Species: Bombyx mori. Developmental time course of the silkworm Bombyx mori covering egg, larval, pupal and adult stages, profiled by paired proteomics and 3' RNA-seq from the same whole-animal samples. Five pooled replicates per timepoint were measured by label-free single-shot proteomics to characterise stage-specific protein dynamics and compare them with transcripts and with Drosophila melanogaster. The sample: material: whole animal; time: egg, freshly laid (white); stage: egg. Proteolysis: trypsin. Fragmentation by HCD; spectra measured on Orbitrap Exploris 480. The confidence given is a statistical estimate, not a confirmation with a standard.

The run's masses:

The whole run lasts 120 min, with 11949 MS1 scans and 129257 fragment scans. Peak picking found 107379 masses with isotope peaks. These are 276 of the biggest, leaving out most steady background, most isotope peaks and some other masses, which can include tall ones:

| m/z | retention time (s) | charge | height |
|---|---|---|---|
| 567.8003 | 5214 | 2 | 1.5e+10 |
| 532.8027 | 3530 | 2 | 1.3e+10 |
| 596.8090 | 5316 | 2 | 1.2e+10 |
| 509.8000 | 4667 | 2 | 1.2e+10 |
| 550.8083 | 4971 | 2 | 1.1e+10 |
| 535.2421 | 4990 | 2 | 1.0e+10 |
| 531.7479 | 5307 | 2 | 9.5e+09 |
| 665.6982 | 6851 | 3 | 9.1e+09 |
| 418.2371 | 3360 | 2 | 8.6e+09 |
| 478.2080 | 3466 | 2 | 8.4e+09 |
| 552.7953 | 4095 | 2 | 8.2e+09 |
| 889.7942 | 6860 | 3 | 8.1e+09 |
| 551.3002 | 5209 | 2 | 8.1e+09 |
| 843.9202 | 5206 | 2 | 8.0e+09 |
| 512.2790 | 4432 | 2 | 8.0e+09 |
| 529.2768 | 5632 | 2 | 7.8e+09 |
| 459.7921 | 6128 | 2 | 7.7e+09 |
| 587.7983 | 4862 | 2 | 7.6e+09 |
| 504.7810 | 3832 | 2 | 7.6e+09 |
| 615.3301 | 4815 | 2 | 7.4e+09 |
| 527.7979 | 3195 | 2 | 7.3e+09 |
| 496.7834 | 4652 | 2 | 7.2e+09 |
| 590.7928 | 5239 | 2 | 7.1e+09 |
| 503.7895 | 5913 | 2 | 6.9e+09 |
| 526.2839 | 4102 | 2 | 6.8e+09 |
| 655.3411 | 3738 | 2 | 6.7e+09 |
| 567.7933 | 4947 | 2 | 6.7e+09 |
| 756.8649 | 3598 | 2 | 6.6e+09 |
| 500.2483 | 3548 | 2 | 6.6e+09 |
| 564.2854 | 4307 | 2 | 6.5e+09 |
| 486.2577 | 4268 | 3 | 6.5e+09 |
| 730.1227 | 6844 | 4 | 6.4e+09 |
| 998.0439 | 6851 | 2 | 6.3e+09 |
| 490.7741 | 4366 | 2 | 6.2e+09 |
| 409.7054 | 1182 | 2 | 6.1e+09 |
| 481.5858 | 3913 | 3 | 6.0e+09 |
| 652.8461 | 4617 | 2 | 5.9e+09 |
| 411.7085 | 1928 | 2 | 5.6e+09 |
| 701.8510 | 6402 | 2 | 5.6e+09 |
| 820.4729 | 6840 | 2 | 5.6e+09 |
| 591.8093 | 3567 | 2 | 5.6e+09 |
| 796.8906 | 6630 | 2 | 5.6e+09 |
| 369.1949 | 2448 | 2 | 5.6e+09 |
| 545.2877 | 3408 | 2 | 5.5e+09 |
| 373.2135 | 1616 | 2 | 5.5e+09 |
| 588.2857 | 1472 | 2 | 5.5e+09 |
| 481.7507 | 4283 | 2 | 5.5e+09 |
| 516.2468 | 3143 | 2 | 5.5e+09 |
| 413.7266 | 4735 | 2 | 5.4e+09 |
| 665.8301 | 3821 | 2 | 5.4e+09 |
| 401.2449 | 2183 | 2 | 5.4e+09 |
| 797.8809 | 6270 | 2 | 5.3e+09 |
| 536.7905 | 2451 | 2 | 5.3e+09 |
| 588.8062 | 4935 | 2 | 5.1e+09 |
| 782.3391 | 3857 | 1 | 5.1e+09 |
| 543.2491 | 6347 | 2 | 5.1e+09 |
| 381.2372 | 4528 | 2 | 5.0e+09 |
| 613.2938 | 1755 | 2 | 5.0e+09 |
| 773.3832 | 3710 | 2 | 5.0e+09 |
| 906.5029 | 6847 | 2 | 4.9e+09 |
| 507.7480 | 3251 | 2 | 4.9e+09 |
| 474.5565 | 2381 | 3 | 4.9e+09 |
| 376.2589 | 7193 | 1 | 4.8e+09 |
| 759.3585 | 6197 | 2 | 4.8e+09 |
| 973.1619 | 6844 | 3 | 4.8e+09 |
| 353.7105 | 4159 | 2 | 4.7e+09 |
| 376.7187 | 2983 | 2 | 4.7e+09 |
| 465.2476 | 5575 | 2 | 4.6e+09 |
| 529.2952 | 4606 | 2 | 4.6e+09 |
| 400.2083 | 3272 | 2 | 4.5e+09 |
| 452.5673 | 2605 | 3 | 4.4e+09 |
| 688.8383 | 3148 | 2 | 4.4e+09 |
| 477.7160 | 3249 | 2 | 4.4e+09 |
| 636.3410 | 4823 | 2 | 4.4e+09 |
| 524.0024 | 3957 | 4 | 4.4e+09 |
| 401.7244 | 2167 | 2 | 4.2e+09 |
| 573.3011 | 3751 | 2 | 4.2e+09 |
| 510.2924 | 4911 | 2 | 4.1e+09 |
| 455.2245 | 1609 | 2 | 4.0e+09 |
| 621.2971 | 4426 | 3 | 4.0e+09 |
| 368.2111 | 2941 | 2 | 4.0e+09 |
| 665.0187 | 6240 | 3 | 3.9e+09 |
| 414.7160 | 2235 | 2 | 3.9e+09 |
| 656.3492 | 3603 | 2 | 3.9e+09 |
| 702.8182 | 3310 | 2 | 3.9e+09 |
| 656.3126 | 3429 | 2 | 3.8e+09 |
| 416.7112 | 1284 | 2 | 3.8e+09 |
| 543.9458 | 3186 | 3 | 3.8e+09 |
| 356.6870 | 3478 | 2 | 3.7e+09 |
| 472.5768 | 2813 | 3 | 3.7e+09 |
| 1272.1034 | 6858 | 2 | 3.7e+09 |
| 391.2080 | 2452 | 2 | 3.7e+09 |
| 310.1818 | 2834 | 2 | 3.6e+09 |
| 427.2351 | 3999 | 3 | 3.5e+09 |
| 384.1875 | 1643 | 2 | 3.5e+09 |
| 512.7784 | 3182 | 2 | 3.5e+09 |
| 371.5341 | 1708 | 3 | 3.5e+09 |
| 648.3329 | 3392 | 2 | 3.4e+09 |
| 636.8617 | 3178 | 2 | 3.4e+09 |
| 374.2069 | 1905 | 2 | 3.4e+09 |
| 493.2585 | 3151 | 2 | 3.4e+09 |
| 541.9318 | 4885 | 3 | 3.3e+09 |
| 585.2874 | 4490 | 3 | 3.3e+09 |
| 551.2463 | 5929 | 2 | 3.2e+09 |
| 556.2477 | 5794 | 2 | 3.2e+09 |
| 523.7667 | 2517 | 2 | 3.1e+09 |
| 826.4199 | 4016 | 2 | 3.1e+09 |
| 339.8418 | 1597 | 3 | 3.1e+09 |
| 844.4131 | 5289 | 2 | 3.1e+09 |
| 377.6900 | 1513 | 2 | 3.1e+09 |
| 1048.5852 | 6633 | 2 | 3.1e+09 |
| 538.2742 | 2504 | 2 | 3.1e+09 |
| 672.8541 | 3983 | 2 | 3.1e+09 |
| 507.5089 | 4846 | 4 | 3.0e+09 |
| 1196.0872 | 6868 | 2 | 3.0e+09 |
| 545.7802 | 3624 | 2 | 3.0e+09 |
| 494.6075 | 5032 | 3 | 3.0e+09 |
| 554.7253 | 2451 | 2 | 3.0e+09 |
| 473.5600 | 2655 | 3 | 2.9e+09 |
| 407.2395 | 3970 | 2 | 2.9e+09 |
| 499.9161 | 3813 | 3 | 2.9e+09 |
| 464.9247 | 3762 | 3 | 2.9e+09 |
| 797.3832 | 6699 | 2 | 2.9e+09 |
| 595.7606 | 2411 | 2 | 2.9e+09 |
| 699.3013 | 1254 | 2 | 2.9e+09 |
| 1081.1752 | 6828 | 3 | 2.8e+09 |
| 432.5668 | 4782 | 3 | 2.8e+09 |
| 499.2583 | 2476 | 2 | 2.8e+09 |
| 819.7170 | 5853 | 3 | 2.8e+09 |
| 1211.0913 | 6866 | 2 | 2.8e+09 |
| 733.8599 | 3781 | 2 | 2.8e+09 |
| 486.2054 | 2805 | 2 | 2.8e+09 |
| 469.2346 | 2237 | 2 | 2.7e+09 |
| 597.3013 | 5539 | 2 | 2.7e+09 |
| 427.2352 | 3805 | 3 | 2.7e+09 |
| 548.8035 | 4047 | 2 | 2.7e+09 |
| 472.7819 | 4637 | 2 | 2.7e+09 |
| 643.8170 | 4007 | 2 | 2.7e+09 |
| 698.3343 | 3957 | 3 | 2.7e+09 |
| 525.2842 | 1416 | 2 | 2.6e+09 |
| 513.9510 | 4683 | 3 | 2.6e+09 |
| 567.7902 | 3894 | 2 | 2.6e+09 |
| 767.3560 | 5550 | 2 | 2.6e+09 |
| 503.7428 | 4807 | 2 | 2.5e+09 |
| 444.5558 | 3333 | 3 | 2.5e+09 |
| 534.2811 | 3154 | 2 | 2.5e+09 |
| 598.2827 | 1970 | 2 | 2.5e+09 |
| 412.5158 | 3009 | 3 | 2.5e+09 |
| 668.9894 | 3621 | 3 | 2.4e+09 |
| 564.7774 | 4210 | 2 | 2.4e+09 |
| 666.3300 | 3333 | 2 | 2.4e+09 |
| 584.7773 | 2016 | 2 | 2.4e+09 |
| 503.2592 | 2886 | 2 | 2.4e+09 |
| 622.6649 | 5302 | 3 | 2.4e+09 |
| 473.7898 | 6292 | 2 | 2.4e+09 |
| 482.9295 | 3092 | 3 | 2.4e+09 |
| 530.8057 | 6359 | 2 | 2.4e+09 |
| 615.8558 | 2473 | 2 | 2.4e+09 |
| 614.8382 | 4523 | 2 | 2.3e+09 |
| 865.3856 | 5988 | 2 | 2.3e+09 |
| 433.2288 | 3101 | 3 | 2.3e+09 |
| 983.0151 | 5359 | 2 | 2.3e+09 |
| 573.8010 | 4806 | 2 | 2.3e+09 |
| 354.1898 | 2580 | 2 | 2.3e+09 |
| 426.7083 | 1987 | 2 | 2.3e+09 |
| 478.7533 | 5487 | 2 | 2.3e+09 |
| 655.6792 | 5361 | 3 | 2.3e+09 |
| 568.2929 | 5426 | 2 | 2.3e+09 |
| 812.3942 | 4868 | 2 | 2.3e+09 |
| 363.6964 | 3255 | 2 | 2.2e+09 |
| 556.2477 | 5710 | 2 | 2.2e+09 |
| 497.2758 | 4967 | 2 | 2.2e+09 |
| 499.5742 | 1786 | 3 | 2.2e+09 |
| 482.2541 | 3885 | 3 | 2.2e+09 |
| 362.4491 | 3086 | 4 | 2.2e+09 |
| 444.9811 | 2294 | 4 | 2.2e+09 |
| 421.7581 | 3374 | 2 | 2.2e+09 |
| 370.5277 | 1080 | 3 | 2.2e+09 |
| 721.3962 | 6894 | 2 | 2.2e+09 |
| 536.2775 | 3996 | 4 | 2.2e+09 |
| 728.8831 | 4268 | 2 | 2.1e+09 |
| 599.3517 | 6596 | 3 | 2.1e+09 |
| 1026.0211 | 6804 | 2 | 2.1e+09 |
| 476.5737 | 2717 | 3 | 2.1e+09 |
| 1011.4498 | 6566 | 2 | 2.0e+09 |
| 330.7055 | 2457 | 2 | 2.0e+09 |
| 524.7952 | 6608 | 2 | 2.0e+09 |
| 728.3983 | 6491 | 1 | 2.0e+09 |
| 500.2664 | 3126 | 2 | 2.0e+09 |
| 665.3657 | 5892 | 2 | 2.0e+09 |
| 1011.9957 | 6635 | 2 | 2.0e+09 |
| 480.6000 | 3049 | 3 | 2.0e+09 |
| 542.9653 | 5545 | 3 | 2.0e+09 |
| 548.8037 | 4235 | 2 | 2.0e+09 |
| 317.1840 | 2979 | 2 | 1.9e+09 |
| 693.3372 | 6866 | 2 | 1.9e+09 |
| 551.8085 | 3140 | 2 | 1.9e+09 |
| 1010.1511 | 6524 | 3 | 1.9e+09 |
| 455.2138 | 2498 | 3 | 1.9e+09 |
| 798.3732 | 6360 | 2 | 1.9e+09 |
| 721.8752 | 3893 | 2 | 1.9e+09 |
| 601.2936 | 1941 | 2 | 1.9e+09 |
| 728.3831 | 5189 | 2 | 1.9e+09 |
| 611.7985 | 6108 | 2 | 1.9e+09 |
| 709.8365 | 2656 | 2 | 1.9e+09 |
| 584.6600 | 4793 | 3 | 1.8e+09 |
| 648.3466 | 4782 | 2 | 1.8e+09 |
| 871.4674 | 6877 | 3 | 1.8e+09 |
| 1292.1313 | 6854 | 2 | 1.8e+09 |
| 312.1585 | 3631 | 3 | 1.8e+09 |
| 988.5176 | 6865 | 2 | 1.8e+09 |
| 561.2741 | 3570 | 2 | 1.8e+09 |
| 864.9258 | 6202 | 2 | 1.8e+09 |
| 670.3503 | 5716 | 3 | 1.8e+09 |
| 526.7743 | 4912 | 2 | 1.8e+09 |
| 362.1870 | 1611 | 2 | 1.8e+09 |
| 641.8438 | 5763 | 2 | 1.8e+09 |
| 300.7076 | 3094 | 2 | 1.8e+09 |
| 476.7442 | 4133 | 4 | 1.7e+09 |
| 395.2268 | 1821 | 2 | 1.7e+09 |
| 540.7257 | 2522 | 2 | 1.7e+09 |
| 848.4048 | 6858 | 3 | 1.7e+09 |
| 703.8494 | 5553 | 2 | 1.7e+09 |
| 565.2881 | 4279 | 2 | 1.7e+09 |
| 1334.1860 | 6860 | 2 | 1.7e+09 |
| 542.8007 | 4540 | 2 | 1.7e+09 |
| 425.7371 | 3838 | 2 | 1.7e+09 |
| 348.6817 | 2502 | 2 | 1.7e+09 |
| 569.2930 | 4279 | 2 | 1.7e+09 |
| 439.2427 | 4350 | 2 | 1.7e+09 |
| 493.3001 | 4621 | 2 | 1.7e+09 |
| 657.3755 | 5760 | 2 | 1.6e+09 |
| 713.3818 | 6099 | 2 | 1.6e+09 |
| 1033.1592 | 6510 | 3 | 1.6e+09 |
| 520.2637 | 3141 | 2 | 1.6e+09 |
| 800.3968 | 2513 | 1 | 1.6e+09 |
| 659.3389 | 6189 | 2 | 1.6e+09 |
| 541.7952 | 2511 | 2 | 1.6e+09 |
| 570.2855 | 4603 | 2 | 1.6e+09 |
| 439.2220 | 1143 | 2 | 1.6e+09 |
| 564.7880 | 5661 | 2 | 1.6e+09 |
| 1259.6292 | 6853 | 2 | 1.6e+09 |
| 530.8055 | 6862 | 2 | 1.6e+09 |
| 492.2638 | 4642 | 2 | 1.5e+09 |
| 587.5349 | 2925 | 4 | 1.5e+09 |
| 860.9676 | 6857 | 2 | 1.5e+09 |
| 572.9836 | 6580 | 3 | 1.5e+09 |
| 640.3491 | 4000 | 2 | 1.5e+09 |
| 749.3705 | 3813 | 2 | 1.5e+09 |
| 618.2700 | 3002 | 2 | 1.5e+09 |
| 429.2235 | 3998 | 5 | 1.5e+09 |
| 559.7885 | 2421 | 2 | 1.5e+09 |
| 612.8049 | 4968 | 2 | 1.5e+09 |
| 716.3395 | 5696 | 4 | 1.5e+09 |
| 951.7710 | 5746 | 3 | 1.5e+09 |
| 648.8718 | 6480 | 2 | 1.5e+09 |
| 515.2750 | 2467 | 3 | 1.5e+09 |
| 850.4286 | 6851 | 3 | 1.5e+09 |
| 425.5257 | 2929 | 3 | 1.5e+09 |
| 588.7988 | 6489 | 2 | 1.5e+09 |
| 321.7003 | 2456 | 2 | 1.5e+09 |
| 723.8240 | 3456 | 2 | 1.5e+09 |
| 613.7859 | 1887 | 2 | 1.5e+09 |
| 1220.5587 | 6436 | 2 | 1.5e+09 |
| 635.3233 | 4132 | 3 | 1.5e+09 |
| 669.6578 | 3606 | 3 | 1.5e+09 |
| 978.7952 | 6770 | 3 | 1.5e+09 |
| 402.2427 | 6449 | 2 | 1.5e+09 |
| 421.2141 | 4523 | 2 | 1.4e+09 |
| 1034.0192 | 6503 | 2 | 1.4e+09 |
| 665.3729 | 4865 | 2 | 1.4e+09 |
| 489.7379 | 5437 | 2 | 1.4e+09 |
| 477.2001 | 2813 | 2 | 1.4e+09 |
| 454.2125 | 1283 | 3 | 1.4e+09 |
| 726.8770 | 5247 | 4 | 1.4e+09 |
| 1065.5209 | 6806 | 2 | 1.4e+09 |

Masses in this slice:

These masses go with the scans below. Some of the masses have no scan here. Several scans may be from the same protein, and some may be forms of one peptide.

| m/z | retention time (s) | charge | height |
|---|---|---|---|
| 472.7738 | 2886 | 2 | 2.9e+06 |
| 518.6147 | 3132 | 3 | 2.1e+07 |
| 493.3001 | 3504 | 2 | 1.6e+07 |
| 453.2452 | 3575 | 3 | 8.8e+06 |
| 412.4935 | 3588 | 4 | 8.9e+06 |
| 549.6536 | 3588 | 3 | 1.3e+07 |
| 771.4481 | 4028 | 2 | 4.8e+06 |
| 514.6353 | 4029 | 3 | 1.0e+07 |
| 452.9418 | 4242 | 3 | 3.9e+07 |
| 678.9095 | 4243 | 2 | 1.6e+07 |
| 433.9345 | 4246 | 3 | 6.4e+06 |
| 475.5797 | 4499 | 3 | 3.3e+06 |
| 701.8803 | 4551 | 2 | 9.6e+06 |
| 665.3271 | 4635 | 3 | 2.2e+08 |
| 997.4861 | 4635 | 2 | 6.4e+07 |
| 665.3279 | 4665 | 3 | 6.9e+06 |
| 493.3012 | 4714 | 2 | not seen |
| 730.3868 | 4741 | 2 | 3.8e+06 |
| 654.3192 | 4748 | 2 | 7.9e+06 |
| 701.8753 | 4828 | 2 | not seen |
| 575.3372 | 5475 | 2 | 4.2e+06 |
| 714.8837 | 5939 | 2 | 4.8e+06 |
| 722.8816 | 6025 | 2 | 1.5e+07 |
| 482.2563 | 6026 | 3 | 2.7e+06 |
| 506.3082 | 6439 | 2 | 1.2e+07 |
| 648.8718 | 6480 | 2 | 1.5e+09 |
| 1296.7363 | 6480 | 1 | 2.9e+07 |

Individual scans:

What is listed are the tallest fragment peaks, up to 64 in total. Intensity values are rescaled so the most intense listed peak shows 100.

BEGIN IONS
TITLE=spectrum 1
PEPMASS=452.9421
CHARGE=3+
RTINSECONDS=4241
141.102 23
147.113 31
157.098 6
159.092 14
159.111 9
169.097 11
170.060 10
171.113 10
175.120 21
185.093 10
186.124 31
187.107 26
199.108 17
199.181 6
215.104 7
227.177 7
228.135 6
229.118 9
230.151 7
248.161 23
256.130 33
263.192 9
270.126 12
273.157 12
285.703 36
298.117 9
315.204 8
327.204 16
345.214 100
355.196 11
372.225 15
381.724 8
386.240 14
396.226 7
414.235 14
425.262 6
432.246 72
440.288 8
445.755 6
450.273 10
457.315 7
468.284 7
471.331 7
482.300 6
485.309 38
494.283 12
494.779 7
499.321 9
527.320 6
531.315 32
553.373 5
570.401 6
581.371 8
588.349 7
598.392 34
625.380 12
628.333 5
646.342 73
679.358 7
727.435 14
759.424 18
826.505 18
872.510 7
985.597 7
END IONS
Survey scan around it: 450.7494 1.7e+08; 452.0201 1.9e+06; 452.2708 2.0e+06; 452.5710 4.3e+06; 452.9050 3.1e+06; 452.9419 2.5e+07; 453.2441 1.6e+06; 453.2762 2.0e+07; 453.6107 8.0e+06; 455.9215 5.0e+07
Plausible peptides:
#1 VSK(cam)LLLDVSPTK (0.55)
#2 (cam)-VSKLLLDVSPTK (0.20)
These differ only in where the modification sits.
Matched peaks (top candidate): y(3) (345.21), y(6) (646.34), y(4) (432.25), b(4) (485.31), b(5) (598.39), y(5) (531.32), y(1) (147.11), b(2) (187.11), y(2) (248.16), y(7) (759.42), b(7) (826.51), internal PT (199.11), y(3)-H2O (327.20), b(3) (372.23), y(4)-H2O (414.24), internal SK(cam)L (386.24), internal SK(cam) (273.16), b(2)-H2O (169.10), b(3)-NH3 (355.20), internal PT-CO (171.11), internal SP (185.09), a(2) (159.11), internal SK(cam)LL (499.32), internal LD (229.12), b(5)-NH3 (581.37), a(4) (457.32), internal DV (215.10), b(4)-NH3 (468.28), y(9) (985.60), internal LL (227.18), y(8) (872.51), y(2)-H2O (230.15), internal LL-CO (199.18), internal SP-CO (157.10), a(5) (570.40), y(6)-H2O (628.33)

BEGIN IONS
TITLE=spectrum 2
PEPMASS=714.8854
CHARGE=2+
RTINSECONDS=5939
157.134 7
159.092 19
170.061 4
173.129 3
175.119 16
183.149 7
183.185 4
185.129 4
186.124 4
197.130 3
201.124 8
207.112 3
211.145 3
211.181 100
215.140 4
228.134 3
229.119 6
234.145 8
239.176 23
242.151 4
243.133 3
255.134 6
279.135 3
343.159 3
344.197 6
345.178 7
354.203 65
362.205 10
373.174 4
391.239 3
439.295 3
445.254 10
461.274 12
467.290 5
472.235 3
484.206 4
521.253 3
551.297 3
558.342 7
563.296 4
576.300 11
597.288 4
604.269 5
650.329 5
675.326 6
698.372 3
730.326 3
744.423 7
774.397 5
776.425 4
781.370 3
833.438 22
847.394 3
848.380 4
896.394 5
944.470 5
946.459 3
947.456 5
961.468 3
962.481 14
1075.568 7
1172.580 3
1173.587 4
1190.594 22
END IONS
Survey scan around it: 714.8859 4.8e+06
Plausible peptides:
#1 (+26)-VIDLEGTVDVQSK (0.85)
Matched peaks: a(2) (211.18), b(3) (354.20), b(2) (239.18), y(11) (1190.59), y(8) (833.44), y(9) (962.48), y(4) (461.27), y(5) (576.30), y(3) (362.21), y(2) (234.15), internal TV (201.12), y(3)-NH3 (345.18), y(10) (1075.57), y(3)-H2O (344.20), internal ID (229.12), b(4) (467.29), y(9)-H2O (944.47), internal GTVD (373.17), internal LE-CO (215.14), y(11)-H2O M+1 (1173.59), y(7) (776.43), a(4) (439.30), internal DVQ (343.16), internal LE (243.13), internal TV-CO (173.13), y(11)-H2O (1172.58), internal VQ (228.13)

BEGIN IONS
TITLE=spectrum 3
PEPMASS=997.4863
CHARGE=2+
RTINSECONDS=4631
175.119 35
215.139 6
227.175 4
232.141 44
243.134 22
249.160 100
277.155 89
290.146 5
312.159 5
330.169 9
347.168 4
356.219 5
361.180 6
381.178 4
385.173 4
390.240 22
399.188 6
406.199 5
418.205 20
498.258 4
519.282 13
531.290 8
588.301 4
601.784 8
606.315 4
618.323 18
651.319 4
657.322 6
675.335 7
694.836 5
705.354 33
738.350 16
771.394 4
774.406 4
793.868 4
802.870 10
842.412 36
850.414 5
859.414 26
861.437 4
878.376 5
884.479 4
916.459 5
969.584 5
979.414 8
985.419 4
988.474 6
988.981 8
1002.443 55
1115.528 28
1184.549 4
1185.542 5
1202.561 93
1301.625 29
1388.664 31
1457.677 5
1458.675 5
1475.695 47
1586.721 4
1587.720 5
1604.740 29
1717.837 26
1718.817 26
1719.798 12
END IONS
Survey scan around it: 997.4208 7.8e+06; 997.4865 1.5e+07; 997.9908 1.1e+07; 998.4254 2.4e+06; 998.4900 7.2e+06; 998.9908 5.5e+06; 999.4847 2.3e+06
Plausible peptides:
#1 YILESSVSLC(cam)HSSLGADR (0.99)
Matched peaks: a(2) (249.16), y(11) (1202.56), b(2) (277.16), y(9) (1002.44), y(14) (1475.70), y(8) (842.41), y(1) (175.12), y(7) (705.35), y(13) (1388.66), y(15) (1604.74), y(12) (1301.63), y(10) (1115.53), y(16)++ (859.41), internal LE (243.13), b(3) (390.24), y(4) (418.21), y(6) (618.32), y(14)++ (738.35), b(4) (519.28), y(15)++ (802.87), internal LES (330.17), y(5) (531.29), y(11)++ (601.78), prec-NH3++ (988.98), b(6)-H2O (675.34), y(3) (361.18), internal LE-CO (215.14), prec-H2O++ (988.47), y(13)++ (694.84), y(2) (290.15), internal ILE (356.22), internal LES-H2O (312.16), y(14)-NH3 (1458.68), y(14)-H2O (1457.68), y(11)-NH3 (1185.54), y(16)-H2O++ (850.41), y(15)-NH3 (1587.72), internal IL (227.18), b(5) (606.32), b(7)-H2O (774.41), y(15)-H2O (1586.72), y(11)-H2O (1184.55), y(12)++ (651.32), y(9)-NH3 (985.42), y(15)-H2O++ (793.87), b(8)-H2O (861.44), b(5)-H2O (588.30)

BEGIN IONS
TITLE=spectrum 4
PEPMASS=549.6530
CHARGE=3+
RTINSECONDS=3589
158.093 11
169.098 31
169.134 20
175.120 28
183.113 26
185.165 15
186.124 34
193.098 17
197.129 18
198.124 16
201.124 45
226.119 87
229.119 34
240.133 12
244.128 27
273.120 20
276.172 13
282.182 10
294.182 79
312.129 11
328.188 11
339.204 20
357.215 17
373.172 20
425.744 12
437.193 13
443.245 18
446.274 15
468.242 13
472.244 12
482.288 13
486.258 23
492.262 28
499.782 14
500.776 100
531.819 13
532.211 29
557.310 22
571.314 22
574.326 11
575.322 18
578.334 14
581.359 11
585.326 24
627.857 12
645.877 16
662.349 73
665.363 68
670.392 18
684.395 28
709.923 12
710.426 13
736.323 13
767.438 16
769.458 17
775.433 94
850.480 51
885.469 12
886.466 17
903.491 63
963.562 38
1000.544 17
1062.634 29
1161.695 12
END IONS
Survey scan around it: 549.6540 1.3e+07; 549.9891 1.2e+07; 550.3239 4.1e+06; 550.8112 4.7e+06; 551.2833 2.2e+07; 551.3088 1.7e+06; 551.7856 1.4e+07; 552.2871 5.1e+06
Plausible peptides:
#1 LDKEVVIK(cam)SNAVFK (0.90)
Matched peaks: y(2) (294.18), y(6) (665.36), y(7) (850.48), a(2) (201.12), y(8) (963.56), b(2) (229.12), y(9) (1062.63), b(6) (684.40), b(5) (585.33), b(4) (486.26), b(3)-H2O (339.20), internal SNA (273.12), internal DKE (373.17), y(3)++ (197.13), b(3) (357.22), y(13)++ (767.44), y(11)++ (645.88), y(4)-H2O (446.27), y(5) (578.33), y(12)++ M+1 (710.43), y(8)++ (482.29), y(9)++ (531.82), y(2)-H2O (276.17), b(4)-H2O (468.24), internal DKEV (472.24), b(11)++ (627.86), y(12)++ (709.92), y(7)++ (425.74), y(10) (1161.70), y(10)++ (581.36), internal EVV (328.19)

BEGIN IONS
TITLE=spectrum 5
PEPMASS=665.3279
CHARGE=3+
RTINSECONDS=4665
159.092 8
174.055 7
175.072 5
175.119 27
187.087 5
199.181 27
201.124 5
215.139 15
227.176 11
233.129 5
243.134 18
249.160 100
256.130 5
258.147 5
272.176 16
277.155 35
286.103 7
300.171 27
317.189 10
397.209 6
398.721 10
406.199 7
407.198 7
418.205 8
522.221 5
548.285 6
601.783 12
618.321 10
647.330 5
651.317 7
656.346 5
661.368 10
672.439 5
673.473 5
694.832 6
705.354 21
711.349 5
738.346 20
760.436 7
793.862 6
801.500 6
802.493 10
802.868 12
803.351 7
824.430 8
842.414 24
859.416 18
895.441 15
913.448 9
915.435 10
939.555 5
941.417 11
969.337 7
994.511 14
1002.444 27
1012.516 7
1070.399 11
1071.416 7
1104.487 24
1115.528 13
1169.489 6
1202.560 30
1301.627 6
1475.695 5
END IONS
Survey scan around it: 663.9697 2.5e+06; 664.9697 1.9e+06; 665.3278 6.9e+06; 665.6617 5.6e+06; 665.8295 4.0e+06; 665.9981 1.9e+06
Same neutral mass as scan 3, at another charge. Recurring here: scan 3's y(11)++, y(12), y(12)++, y(13)++, y(14), y(14)++, y(15)++ and y(16)++.
Plausible peptides:
#1 YILESSVSLC(cam)HSSLGADR (0.99)
Matched peaks: a(2) (249.16), b(2) (277.16), y(11) (1202.56), internal IL-CO (199.18), y(9) (1002.44), y(1) (175.12), y(8) (842.41), y(7) (705.35), y(14)++ (738.35), y(16)++ (859.42), internal LE (243.13), internal LE-CO (215.14), y(10) (1115.53), y(15)++ (802.87), y(11)++ (601.78), internal IL (227.18), y(6) (618.32), y(4) (418.21), y(12)++ (651.32), y(12) (1301.63), y(15)-H2O++ (793.86), y(13)++ (694.83), internal SLG (258.15), internal SS (175.07), internal SL (201.12), y(14) (1475.70)

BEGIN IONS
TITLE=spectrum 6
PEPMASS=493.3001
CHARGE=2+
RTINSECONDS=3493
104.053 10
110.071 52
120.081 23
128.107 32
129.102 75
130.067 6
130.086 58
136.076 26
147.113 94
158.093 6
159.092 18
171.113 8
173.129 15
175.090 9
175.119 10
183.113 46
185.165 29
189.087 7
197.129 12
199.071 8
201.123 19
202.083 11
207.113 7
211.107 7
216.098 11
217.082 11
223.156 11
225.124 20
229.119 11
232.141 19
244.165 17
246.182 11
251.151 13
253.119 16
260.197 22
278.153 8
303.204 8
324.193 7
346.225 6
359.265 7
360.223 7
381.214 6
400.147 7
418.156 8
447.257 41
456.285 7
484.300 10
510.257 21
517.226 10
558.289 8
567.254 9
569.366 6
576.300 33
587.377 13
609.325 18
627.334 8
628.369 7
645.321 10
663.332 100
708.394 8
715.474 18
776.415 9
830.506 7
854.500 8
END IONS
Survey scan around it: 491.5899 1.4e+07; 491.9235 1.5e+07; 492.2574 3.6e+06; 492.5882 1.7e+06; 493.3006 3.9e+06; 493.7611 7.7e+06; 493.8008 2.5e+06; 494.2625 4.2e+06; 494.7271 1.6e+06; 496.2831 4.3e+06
Plausible peptides:
#1 (ac)-LDKEVVIK (0.90)
Matched peaks: y(1) (147.11), y(1)-H2O (129.10), y(1)-NH3 (130.09), a(1) (128.11), y(2) (260.20), b(4)-H2O (510.26), b(5)-H2O (609.33), y(6) (715.47), b(2)-H2O (253.12), y(5) (587.38), prec-H2O++ (484.30), b(6)-H2O (708.39), b(5) (627.33), y(7) (830.51), y(3) (359.27), internal KEVV (456.29), y(5)-H2O (569.37), b(3)-H2O (381.21)

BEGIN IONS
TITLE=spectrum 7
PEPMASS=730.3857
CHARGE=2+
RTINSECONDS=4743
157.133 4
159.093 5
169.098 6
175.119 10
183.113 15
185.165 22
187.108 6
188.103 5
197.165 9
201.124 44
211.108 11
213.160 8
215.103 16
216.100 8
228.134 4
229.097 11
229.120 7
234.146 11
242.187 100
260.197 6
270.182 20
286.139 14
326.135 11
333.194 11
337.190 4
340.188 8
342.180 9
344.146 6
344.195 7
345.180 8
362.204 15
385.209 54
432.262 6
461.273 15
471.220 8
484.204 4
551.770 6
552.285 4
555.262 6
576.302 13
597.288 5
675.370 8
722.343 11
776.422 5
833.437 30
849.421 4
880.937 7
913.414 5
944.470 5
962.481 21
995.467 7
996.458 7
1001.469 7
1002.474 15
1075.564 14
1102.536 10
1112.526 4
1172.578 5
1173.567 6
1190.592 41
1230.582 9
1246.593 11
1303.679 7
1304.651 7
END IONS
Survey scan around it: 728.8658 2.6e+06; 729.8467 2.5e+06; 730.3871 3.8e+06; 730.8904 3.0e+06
Against scan 2, the neutral mass is about 31.00 Da heavier. The peaks in common include scan 2's y(3), y(4), y(5), y(7), y(8), y(9), y(10) and y(11). Moved by the same mass: scan 2's b(2) to 270.18, b(3) to 385.21.
Plausible peptides:
#1 (cam)-VIDLEGTVDVQSK (0.70)
Matched peaks: a(2) (242.19), b(3) (385.21), internal TV (201.12), y(11) (1190.59), y(8) (833.44), y(9) (962.48), b(2) (270.18), internal VD (215.10), internal TV-H2O (183.11), y(3) (362.20), y(4) (461.27), y(10) (1075.56), y(5) (576.30), y(2) (234.15), y(3)-NH3 (345.18), internal QS (216.10), y(6) (675.37), y(3)-H2O (344.20), y(12) (1303.68), internal ID (229.12), y(11)-NH3 (1173.57), internal VD-CO (187.11), y(11)-H2O (1172.58), internal QS-CO (188.10), y(7) (776.42), y(9)-H2O (944.47), internal VQ (228.13)

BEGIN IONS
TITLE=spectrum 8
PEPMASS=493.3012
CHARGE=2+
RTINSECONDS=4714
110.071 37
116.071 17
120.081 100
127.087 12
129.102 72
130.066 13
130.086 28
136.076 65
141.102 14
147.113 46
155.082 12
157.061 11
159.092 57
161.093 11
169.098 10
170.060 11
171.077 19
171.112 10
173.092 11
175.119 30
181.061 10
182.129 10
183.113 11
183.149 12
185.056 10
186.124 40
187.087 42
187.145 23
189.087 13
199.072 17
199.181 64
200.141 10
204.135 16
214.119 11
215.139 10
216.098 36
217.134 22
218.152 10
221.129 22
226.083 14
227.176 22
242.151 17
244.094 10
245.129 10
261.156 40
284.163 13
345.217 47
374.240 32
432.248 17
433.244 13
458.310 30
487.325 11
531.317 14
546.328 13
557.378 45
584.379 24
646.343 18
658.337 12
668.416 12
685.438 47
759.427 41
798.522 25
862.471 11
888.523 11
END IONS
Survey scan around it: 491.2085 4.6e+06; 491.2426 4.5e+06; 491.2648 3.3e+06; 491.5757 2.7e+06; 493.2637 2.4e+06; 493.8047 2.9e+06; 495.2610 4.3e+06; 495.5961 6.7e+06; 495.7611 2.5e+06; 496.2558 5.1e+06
Plausible peptides:
#1 LLLDVSPTK (0.99)
Matched peaks: y(1)-H2O (129.10), a(2) (199.18), y(3) (345.22), y(1) (147.11), y(7) (759.43), y(1)-NH3 (130.09), b(2) (227.18), y(6) (646.34), y(4) (432.25), y(5) (531.32)
Likely co-fragmented peptide: STLQVIGLR (2+, m/z 493.80): y(1) (175.12), b(2) (189.09), y(4) (458.31), y(5) (557.38), y(6) (685.44), y(7) (798.52)

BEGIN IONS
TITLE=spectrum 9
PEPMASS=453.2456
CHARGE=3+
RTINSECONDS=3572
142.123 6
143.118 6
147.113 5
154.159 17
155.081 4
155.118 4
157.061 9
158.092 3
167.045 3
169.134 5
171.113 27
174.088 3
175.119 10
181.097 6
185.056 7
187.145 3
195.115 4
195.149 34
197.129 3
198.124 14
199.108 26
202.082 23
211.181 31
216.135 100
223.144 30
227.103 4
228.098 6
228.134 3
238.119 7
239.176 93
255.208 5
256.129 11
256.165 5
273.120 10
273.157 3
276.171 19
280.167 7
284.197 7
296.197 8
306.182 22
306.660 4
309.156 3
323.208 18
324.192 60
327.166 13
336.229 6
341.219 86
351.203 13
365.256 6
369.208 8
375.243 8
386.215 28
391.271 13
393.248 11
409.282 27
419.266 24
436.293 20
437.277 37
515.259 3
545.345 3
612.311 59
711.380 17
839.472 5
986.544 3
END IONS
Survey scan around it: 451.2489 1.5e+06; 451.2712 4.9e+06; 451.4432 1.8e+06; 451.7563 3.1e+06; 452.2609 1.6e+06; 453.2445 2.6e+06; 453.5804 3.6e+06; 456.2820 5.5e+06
Plausible peptides:
#1 SNAVFKVPEPNR (0.99)
Matched peaks: y(5) (612.31), y(3) (386.22), b(2) (202.08), y(6) (711.38), b(3) (273.12), y(1) (175.12), b(2)-NH3 (185.06), y(7) (839.47), y(5)++ (306.66), y(4) (515.26), a(2) (174.09), y(8) (986.54), y(1)-NH3 (158.09)

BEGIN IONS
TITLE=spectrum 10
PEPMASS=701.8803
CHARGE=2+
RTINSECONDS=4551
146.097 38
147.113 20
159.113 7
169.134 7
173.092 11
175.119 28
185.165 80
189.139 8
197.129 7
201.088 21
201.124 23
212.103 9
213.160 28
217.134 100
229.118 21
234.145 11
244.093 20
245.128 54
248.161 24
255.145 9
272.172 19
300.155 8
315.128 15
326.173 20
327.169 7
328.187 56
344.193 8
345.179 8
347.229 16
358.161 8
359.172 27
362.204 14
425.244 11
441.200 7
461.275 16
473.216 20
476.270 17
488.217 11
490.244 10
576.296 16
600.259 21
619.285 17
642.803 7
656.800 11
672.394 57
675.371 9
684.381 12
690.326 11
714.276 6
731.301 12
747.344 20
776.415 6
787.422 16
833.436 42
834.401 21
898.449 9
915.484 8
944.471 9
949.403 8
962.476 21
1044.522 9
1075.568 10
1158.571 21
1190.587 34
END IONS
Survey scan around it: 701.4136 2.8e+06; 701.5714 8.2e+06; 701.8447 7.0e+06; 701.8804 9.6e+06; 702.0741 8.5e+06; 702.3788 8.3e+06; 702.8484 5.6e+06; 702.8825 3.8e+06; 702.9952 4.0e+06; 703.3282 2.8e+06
Against scan 2, this peptide measures about 26.01 Da lighter. Shared peaks include that scan's y(3), y(4), y(5), y(7), y(8), y(9), y(10) and y(11). Shifted by that mass: scan 2's b(2) to 213.16, b(3) to 328.19.
Plausible peptides:
#1 VIDLEGTVDVQSK (0.90)
Matched peaks: a(2) (185.17), b(3) (328.19), y(8) (833.44), y(11) (1190.59), b(2) (213.16), y(9) (962.48), y(1) (147.11), y(4) (461.28), y(5) (576.30), y(3) (362.20), y(2) (234.15), y(10) (1075.57), y(9)-H2O (944.47), y(6) (675.37), internal DLE (358.16), y(3)-NH3 (345.18), y(3)-H2O (344.19), internal LEG (300.16), y(7) (776.42)

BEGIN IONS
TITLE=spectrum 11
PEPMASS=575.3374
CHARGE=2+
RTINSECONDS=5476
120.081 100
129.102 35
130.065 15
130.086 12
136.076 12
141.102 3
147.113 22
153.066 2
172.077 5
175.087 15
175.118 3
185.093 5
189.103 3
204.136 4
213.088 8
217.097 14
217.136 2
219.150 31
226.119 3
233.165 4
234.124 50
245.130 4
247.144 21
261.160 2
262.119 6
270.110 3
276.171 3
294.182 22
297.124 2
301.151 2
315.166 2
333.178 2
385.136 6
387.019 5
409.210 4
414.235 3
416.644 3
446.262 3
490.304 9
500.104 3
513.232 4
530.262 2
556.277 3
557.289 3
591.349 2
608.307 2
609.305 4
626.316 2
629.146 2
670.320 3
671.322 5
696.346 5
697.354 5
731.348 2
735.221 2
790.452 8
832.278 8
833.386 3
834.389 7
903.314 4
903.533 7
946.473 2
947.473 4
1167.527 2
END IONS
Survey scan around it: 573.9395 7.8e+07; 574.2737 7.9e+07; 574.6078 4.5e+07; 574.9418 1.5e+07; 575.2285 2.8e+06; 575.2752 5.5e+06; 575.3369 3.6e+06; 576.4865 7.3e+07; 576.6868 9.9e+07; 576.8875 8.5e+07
Plausible peptides:
#1 VFLAQTPFVK (0.90)
#2 VFLAQTPVFK (0.05)
Two adjacent residues could be the other way round.
Matched peaks (top candidate): imm. F (120.08), y(1)-H2O (129.10), a(2) (219.15), y(1) (147.11), b(2) (247.14), y(1)-NH3 (130.09), y(4) (490.30), y(7) (790.45), y(8) (903.53), internal LAQT (414.24), y(5) (591.35), internal AQT (301.15)

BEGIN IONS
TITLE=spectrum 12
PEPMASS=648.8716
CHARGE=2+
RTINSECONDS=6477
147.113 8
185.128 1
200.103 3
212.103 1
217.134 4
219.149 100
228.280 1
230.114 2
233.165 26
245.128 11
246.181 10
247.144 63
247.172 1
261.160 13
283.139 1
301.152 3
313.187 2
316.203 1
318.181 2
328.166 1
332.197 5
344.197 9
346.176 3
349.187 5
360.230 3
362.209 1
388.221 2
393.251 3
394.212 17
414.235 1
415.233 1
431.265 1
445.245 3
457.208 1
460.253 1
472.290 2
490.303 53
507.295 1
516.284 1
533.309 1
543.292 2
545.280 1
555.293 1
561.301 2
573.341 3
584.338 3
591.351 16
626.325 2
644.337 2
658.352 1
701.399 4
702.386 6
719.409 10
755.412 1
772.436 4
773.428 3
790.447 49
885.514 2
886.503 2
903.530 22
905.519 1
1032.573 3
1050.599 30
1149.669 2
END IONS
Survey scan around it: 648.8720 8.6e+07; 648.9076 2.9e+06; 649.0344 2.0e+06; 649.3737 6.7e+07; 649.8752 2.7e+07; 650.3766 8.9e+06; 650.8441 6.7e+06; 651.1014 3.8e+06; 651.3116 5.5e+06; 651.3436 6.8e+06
Against scan 11, this peptide measures about 147.07 Da heavier. Recurring here: that scan's y(1), y(4), y(5), y(7) and y(8). Shifted by that mass: that scan's b(2) to 394.21 (b(3) here).
Plausible peptides:
#1 FVFLAQTPFVK (0.99)
Matched peaks: a(2) (219.15), b(2) (247.14), y(4) (490.30), y(7) (790.45), y(9) (1050.60), internal FL-CO (233.17), y(8) (903.53), b(3) (394.21), y(5) (591.35), internal FL (261.16), internal PF (245.13), y(6) (719.41), y(2) (246.18), internal PFV (344.20), y(1) (147.11), y(6)-NH3 (702.39), internal FLA (332.20), y(7)-H2O (772.44), y(6)-H2O (701.40), internal PF-CO (217.13), internal AQT (301.15), internal TPFV (445.25), internal TPF (346.18), internal AQ (200.10), y(5)-H2O (573.34), y(3) (393.25), internal VFL (360.23), y(8)-NH3 (886.50), internal QT (230.11), y(8)-H2O (885.51), internal LAQ (313.19), y(10) (1149.67), y(4)-H2O (472.29), internal FLAQ (460.25), b(4) (507.30), internal LA (185.13), internal QT-H2O (212.10), internal LAQT (414.24), internal TPF-H2O (328.17), internal AQT-H2O (283.14), internal VFLA (431.27)

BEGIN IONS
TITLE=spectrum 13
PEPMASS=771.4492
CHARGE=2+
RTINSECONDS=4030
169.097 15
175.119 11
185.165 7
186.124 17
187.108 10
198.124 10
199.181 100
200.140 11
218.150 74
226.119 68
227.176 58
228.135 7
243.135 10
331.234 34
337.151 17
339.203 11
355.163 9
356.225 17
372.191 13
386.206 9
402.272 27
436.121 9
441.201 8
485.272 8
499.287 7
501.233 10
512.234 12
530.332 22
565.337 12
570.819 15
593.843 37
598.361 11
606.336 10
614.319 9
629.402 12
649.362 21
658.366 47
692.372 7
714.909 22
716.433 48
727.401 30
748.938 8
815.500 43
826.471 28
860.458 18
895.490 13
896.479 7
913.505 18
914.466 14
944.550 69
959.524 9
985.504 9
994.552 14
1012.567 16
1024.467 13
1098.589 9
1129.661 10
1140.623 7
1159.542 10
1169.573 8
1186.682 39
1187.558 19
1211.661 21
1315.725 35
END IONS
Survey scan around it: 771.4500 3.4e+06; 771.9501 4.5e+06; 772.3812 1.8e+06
Plausible peptides:
#1 LLEGK(cam)EVSVQALAK (0.75)
Matched peaks: a(2) (199.18), y(2) (218.15), y(9) (944.55), b(2) (227.18), y(7) (716.43), y(12)++ (658.37), y(8) (815.50), y(11) (1186.68), y(11)++ (593.84), y(12) (1315.73), y(3) (331.23), b(6) (727.40), b(7) (826.47), y(4) (402.27), y(13)++ (714.91), y(5) (530.33), b(11) (1211.66), y(12)-H2O++ (649.36), b(8) (913.51), b(9) (1012.57), b(10)++ (570.82), internal VS-H2O (169.10), b(9)-H2O (994.55), internal EGK(cam) (372.19), b(8)-H2O (895.49), y(6) (629.40), y(10)++ (565.34), y(2)-H2O (200.14), b(5) (598.36), internal LE (243.14), b(11)++ (606.34), internal EGK(cam)E (501.23), y(10) (1129.66), internal VS (187.11), internal SVQA (386.21), internal LEGK(cam) (485.27), b(10) (1140.62), internal VQ (228.14), b(8)-NH3 (896.48)

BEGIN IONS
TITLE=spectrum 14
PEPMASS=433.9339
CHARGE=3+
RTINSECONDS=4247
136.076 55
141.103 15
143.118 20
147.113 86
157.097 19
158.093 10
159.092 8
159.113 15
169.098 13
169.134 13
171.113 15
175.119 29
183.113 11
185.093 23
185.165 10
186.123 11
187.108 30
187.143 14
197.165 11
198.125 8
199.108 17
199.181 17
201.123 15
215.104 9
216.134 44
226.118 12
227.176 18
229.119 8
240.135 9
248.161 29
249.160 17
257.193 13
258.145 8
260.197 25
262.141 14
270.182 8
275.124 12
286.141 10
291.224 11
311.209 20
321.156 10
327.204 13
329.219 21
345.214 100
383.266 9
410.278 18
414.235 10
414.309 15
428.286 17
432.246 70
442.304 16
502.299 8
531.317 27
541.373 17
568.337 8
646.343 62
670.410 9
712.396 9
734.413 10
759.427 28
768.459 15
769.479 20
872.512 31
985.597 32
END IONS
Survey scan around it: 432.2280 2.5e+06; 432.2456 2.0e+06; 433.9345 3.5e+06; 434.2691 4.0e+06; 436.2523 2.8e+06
Against scan 8, this peptide measures about 314.19 Da heavier. The peaks in common include scan 8's y(1), y(3), y(4), y(5), y(6) and y(7). Moved by the same mass: scan 8's b(2) to 541.37 (b(5) here).
Plausible peptides:
#1 VSKLLLDVSPTK (0.99)
Matched peaks: y(3) (345.21), y(1) (147.11), y(4) (432.25), y(6) (646.34), internal SK (216.13), y(9) (985.60), y(8) (872.51), b(2) (187.11), y(2) (248.16), y(7) (759.43), y(5) (531.32), internal SP (185.09), internal SKL (329.22), b(7) (769.48), internal SKL-H2O (311.21), internal SP-CO (157.10), internal LL (227.18), b(4)-H2O (410.28), b(5) (541.37), internal PT (199.11), internal LL-CO (199.18), b(4) (428.29), internal SKLL (442.30), internal PT-CO (171.11), internal LD-CO (201.12), a(2) (159.11), y(3)-H2O (327.20), b(2)-H2O (169.10), y(4)-H2O (414.24), internal SPT (286.14), internal DV (215.10), internal SK-H2O (198.13), internal LD (229.12), b(11)-H2O++ (568.34)

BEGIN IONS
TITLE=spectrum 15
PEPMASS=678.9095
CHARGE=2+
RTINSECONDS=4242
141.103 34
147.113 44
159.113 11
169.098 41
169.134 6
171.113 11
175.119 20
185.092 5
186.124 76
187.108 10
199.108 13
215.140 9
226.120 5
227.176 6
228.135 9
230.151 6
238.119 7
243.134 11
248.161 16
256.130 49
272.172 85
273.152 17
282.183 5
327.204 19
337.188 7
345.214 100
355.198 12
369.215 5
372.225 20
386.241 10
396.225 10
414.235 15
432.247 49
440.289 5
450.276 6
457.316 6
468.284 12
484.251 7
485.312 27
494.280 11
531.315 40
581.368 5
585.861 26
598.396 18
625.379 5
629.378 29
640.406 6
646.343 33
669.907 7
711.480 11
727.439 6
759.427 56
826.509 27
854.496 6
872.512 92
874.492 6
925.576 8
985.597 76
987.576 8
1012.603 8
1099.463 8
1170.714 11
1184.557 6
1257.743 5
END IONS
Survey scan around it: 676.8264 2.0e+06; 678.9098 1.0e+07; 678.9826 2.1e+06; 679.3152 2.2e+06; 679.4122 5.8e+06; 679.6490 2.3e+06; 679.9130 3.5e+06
Compared with scan 14, the neutral mass is about 57.02 Da heavier. Recurring here: scan 14's y(2), y(3), y(4), y(5), y(6), y(7), y(8) and y(9). Shifted by that mass: scan 14's b(4) to 485.31, b(5) to 598.40, b(7) to 826.51.
Plausible peptides:
#1 VSK(cam)LLLDVSPTK (0.90)
Matched peaks: y(3) (345.21), y(8) (872.51), y(9) (985.60), y(7) (759.43), y(4) (432.25), y(1) (147.11), b(2)-H2O (169.10), y(5) (531.32), y(6) (646.34), y(11)++ (629.38), b(7) (826.51), b(4) (485.31), y(10)++ (585.86), b(3) (372.23), y(3)-H2O (327.20), b(5) (598.40), y(2) (248.16), y(4)-H2O (414.24), internal PT (199.11), b(4)-NH3 (468.28), b(3)-NH3 (355.20), internal PT-CO (171.11), a(2) (159.11), b(6) (711.48), y(10) (1170.71), b(2) (187.11), internal SK(cam)L (386.24), b(9) (1012.60), b(8) (925.58), prec-H2O++ (669.91), y(2)-H2O (230.15), a(4) (457.32), y(8)-H2O (854.50), internal LL (227.18), b(5)-NH3 (581.37), y(11) (1257.74), internal SP (185.09)

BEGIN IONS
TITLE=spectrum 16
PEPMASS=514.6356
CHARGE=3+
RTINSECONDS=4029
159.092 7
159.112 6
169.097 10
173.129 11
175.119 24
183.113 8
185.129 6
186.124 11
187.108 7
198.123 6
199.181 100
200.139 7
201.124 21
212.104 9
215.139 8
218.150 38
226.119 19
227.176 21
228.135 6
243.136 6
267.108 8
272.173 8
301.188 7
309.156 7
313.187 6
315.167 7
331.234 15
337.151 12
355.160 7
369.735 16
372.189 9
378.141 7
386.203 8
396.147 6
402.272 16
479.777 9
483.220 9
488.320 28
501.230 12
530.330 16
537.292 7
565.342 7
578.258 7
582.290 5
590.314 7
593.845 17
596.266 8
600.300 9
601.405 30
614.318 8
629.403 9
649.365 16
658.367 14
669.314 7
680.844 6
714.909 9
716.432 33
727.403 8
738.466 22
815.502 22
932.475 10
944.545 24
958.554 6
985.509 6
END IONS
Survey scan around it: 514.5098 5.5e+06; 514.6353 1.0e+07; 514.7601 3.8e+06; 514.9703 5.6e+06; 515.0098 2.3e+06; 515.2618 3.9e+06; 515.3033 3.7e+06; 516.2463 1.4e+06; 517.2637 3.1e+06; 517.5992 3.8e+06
Plausible peptides:
#1 LLEGK(cam)EVSVQALAK (0.75)
Matched peaks: a(2) (199.18), y(2) (218.15), y(7) (716.43), y(9) (944.55), y(8) (815.50), b(2) (227.18), y(2)-NH3 (201.12), y(11)++ (593.85), y(4) (402.27), y(5) (530.33), y(12)-H2O++ (649.37), y(3) (331.23), y(12)++ (658.37), internal EGK(cam)E (501.23), internal VS-H2O (169.10), y(13)++ (714.91), internal EGK(cam) (372.19), y(6) (629.40), internal LE-CO (215.14), internal SVQA (386.20), b(6) (727.40), internal VS (187.11), y(2)-H2O (200.14), internal K(cam)E (315.17), internal LE (243.14), internal QAL (313.19), internal AL (185.13), internal VS-CO (159.11), internal VQ (228.14)

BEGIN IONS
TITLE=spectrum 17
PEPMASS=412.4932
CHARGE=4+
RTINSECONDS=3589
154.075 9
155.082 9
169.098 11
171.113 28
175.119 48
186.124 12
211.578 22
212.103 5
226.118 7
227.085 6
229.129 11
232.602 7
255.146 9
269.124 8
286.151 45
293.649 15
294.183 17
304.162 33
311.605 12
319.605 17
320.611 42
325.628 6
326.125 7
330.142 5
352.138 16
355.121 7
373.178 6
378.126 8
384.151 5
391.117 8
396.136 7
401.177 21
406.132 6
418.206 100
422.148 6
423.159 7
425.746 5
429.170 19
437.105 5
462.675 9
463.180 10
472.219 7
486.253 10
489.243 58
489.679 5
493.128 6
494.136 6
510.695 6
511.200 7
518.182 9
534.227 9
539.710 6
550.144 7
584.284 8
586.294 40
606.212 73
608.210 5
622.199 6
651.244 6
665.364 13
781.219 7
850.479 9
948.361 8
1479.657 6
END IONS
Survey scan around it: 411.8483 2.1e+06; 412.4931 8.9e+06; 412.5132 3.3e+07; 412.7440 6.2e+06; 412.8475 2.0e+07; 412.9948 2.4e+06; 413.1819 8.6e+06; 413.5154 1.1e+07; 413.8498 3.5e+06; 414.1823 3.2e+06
Plausible peptides:
#1 LDKEVVIK(cam)SNAVFK (0.40)
Matched peaks: y(2) (294.18), y(6) (665.36), b(4) (486.25), y(7) (850.48), y(7)++ (425.75)

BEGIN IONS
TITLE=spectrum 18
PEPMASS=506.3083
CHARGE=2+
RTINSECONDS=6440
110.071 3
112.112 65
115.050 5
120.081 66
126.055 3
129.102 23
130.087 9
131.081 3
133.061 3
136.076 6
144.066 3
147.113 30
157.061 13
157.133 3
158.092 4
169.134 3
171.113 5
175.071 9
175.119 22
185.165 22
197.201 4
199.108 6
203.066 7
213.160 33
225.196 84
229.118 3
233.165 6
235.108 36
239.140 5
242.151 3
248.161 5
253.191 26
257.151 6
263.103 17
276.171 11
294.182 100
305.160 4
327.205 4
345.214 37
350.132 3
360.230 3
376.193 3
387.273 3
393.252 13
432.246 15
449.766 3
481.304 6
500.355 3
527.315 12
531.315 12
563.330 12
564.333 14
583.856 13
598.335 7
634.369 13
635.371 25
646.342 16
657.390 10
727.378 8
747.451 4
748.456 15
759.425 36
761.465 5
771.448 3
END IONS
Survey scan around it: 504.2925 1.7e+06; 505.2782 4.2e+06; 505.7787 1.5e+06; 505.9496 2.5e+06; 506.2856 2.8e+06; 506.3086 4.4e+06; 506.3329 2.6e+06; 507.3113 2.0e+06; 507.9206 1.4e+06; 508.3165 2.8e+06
Against scan 8, this peptide measures about 26.01 Da heavier. Recurring here: scan 8's y(1), y(3), y(4), y(5), y(6) and y(7). Shifted by that mass: scan 8's b(2) to 253.19.
Plausible peptides:
#1 (+26)-LLLDVSPTK (0.85)
Matched peaks: a(2) (225.20), a(1) (112.11), y(3) (345.21), y(7) (759.43), y(1) (147.11), b(2) (253.19), y(1)-H2O (129.10), y(6) (646.34), y(4) (432.25), y(5) (531.32), y(1)-NH3 (130.09), b(4) (481.30), y(2) (248.16), y(3)-H2O (327.21)

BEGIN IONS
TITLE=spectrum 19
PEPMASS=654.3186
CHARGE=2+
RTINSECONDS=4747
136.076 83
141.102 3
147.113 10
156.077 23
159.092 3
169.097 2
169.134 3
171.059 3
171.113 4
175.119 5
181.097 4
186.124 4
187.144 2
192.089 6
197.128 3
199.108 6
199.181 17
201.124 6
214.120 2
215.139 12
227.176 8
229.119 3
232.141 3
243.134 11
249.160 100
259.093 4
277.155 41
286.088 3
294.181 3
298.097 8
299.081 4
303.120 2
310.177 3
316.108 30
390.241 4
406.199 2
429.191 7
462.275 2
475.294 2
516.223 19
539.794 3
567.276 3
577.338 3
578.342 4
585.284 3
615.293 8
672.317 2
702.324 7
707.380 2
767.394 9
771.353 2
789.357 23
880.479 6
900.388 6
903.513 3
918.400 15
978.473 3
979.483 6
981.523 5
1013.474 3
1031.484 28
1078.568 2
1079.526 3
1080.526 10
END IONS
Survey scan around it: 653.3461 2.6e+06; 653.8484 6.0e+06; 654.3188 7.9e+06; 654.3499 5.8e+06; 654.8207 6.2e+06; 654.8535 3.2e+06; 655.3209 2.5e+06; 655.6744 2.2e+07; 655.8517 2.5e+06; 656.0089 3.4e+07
Against scan 3, this peptide measures about 686.34 Da lighter. Recurring here: scan 3's b(2) and b(3). Shifted by that mass: that scan's y(8) to 156.08 (y(1) here), y(9) to 316.11 (y(2) here), y(10) to 429.19 (y(3) here), y(11) to 516.22 (y(4) here), y(12) to 615.29 (y(5) here).
Plausible peptides:
#1 YILESSVSLC(cam)H (0.99)
Matched peaks: a(2) (249.16), imm. Y (136.08), b(2) (277.16), y(2) (316.11), y(9) (1031.48), y(7) (789.36), y(1) (156.08), y(4) (516.22), internal IL-CO (199.18), y(8) (918.40), internal LE-CO (215.14), internal LE (243.13), y(2)-H2O (298.10), y(5) (615.29), internal IL (227.18), y(3) (429.19), y(6) (702.32), y(8)-H2O (900.39), internal SL (201.12), b(3) (390.24), y(9)-H2O (1013.47), y(7)-H2O (771.35)

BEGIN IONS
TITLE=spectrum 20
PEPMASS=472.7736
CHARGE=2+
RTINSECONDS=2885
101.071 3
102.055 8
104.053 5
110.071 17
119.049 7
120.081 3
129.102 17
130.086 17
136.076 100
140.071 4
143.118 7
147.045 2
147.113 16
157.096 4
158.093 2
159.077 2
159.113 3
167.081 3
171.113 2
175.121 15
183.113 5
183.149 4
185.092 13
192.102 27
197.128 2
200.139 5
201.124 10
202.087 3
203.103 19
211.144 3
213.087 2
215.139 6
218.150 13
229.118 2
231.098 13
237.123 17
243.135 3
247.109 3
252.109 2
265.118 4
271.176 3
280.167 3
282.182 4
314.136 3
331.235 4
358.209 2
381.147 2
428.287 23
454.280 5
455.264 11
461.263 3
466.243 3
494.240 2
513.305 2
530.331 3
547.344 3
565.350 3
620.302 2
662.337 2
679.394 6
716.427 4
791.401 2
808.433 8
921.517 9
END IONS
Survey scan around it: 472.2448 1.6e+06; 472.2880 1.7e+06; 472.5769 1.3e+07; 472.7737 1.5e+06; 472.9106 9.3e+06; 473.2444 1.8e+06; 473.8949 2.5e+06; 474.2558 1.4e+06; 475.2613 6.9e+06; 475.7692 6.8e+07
Plausible peptides:
#1 EVSVQALAK (0.85)
Matched peaks: y(1)-NH3 (130.09), y(1)-H2O (129.10), y(1) (147.11), y(2) (218.15), a(2) (201.12), a(1) (102.06), y(2)-H2O (200.14), y(7) (716.43), y(3) (331.24), y(5) (530.33), imm. Q (101.07), b(2) (229.12), y(5)-NH3 (513.31)
Likely co-fragmented peptide: YTTELENHPLAK (3+, m/z 472.58): b(2) (265.12), y(4) (428.29), y(5) (565.35), y(6) (679.39), y(7) (808.43), y(8) (921.52)

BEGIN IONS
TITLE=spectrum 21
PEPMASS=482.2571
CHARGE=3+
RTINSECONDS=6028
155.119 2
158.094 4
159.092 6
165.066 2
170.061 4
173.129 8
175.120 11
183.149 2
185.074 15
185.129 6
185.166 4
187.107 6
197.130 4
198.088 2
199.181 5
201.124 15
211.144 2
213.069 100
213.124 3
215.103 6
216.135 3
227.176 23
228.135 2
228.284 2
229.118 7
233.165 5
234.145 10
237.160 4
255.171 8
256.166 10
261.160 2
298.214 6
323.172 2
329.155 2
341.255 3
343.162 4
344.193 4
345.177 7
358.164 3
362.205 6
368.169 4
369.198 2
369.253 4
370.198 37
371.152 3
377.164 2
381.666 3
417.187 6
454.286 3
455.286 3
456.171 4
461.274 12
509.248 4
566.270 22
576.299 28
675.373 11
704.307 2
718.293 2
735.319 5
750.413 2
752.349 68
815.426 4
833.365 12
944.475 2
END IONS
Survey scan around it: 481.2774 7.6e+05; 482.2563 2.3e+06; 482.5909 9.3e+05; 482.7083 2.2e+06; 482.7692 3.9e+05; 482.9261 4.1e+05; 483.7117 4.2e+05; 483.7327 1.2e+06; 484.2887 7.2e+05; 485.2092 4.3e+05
Against scan 10, this peptide measures about 42.00 Da heavier. Recurring here: scan 10's y(2), y(3), y(4), y(5) and y(6). Moved by the same mass: that scan's b(2) to 255.17, b(3) to 370.20.
Plausible peptides:
#1 (ac)-VIDLEGTVDVQSK (0.90)
Matched peaks: b(3) (370.20), y(5) (576.30), a(2) (227.18), y(4) (461.27), y(6) (675.37), y(2) (234.15), b(2) (255.17), y(3)-NH3 (345.18), y(3) (362.21), b(2)-H2O (237.16), y(3)-H2O (344.19), y(8)-H2O (815.43), internal DVQ (343.16), internal DLE (358.16), y(2)-H2O (216.14), y(9)-H2O (944.48)

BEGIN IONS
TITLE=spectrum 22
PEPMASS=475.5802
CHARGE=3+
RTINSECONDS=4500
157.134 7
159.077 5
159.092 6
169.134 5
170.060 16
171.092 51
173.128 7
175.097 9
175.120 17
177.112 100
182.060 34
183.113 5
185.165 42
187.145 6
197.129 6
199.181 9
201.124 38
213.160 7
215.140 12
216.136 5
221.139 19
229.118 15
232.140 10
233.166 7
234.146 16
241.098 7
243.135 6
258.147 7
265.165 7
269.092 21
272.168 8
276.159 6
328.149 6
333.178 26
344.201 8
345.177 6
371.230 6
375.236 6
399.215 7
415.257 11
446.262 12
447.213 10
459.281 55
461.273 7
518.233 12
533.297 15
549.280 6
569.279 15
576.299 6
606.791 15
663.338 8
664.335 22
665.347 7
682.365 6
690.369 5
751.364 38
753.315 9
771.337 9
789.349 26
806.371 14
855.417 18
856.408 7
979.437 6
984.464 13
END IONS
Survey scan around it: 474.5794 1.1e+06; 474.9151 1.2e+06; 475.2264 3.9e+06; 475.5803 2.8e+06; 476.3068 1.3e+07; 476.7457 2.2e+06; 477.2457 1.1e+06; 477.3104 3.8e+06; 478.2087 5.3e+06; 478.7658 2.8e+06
Relative to scan 10, the neutral mass is about 21.97 Da heavier. The peaks in common include that scan's b(2), y(2) and y(4). Moved by the same mass: scan 10's y(8) to 855.42, y(9) to 984.46.
Plausible peptides:
#1 VIDLEGTVDVQSK with a sodium ion in place of a proton (+21.982 Da); the site is not settled (0.75)
Matched peaks: a(2) (185.17), y(8) (855.42), y(2) (234.15), y(11)++ (606.79), y(9) (984.46), y(12)++ (663.34), b(2) (213.16), y(4) (461.27), y(10)++ (549.28), y(3)-NH3 (345.18), y(2)-H2O (216.14)

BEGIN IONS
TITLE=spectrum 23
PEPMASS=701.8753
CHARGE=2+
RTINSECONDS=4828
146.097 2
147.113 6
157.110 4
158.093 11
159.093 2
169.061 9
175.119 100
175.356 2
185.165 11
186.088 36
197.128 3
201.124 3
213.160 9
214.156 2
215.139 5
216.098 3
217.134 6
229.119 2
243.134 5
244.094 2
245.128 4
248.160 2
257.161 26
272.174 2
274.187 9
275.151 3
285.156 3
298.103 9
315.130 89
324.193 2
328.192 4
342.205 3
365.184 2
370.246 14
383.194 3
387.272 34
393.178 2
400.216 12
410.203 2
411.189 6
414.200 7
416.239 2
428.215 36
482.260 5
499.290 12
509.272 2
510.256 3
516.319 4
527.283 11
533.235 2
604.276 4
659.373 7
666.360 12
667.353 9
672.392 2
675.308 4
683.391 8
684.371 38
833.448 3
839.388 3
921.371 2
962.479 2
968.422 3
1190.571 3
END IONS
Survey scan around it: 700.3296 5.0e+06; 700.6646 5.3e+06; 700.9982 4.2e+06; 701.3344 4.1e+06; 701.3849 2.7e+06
The same precursor as scan 10, but 5 min later. Recurring here: that scan's b(2), b(3), y(1), y(8), y(9) and y(11).
Plausible peptides:
#1 VIDLEGTVDVQSK (0.85)
Matched peaks: a(2) (185.17), b(2) (213.16), y(1) (147.11), b(3) (328.19), y(11) (1190.57), y(8) (833.45), y(9) (962.48)

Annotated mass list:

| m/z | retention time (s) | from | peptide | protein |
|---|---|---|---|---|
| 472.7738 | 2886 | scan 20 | EVSVQALAK | I |
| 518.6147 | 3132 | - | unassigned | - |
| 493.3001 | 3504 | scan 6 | (ac)-LDKEVVIK | I |
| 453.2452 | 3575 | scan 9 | SNAVFKVPEPNR | I |
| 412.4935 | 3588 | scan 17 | LDKEVVIK(cam)SNAVFK (only a guess) | I, if the peptide is right |
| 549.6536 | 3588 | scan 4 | LDKEVVIK(cam)SNAVFK | I |
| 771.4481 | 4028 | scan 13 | LLEGK(cam)EVSVQALAK (uncertain) | I, if the peptide is right |
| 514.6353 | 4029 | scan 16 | LLEGK(cam)EVSVQALAK (uncertain) | I, if the peptide is right |
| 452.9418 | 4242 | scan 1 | VSK(cam)LLLDVSPTK (uncertain) | I, if the peptide is right |
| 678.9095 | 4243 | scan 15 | VSK(cam)LLLDVSPTK | I |
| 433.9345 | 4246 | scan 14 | VSKLLLDVSPTK | I |
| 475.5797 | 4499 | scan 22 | VIDLEGTVDVQSK plus a sodium ion in place of a proton (+21.982 Da), site not determined (uncertain) | I, if the peptide is right |
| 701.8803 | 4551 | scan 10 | VIDLEGTVDVQSK | I |
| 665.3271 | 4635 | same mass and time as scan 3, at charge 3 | YILESSVSLC(cam)HSSLGADR | I |
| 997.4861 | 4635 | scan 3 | YILESSVSLC(cam)HSSLGADR | I |
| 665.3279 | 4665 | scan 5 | YILESSVSLC(cam)HSSLGADR | I |
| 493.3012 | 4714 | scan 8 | LLLDVSPTK | I |
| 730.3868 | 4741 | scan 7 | (cam)-VIDLEGTVDVQSK (uncertain) | I, if the peptide is right |
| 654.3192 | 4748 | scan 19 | YILESSVSLC(cam)H | I |
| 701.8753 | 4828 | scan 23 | VIDLEGTVDVQSK | I |
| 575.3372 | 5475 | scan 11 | VFLAQTPFVK | I |
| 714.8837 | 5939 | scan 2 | (+26)-VIDLEGTVDVQSK | I |
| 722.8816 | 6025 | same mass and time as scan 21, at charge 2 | (ac)-VIDLEGTVDVQSK | I |
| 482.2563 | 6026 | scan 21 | (ac)-VIDLEGTVDVQSK | I |
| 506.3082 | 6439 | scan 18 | (+26)-LLLDVSPTK | I |
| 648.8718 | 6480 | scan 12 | FVFLAQTPFVK | I |
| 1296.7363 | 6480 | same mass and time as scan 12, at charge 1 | FVFLAQTPFVK | I |

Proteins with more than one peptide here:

- Scans 2, 3, 4, 5, 6, 8, 9, 10, 11, 12, 14, 15, 18, 19, 20, 21 and 23: 11 peptides of Apolipophorin protein (I, G1UIS8). These scans cover residues 2218-2291 and 2308-2316 of its 3317 residues. Scans 1, 7, 13, 16, 17 and 22 may belong here too.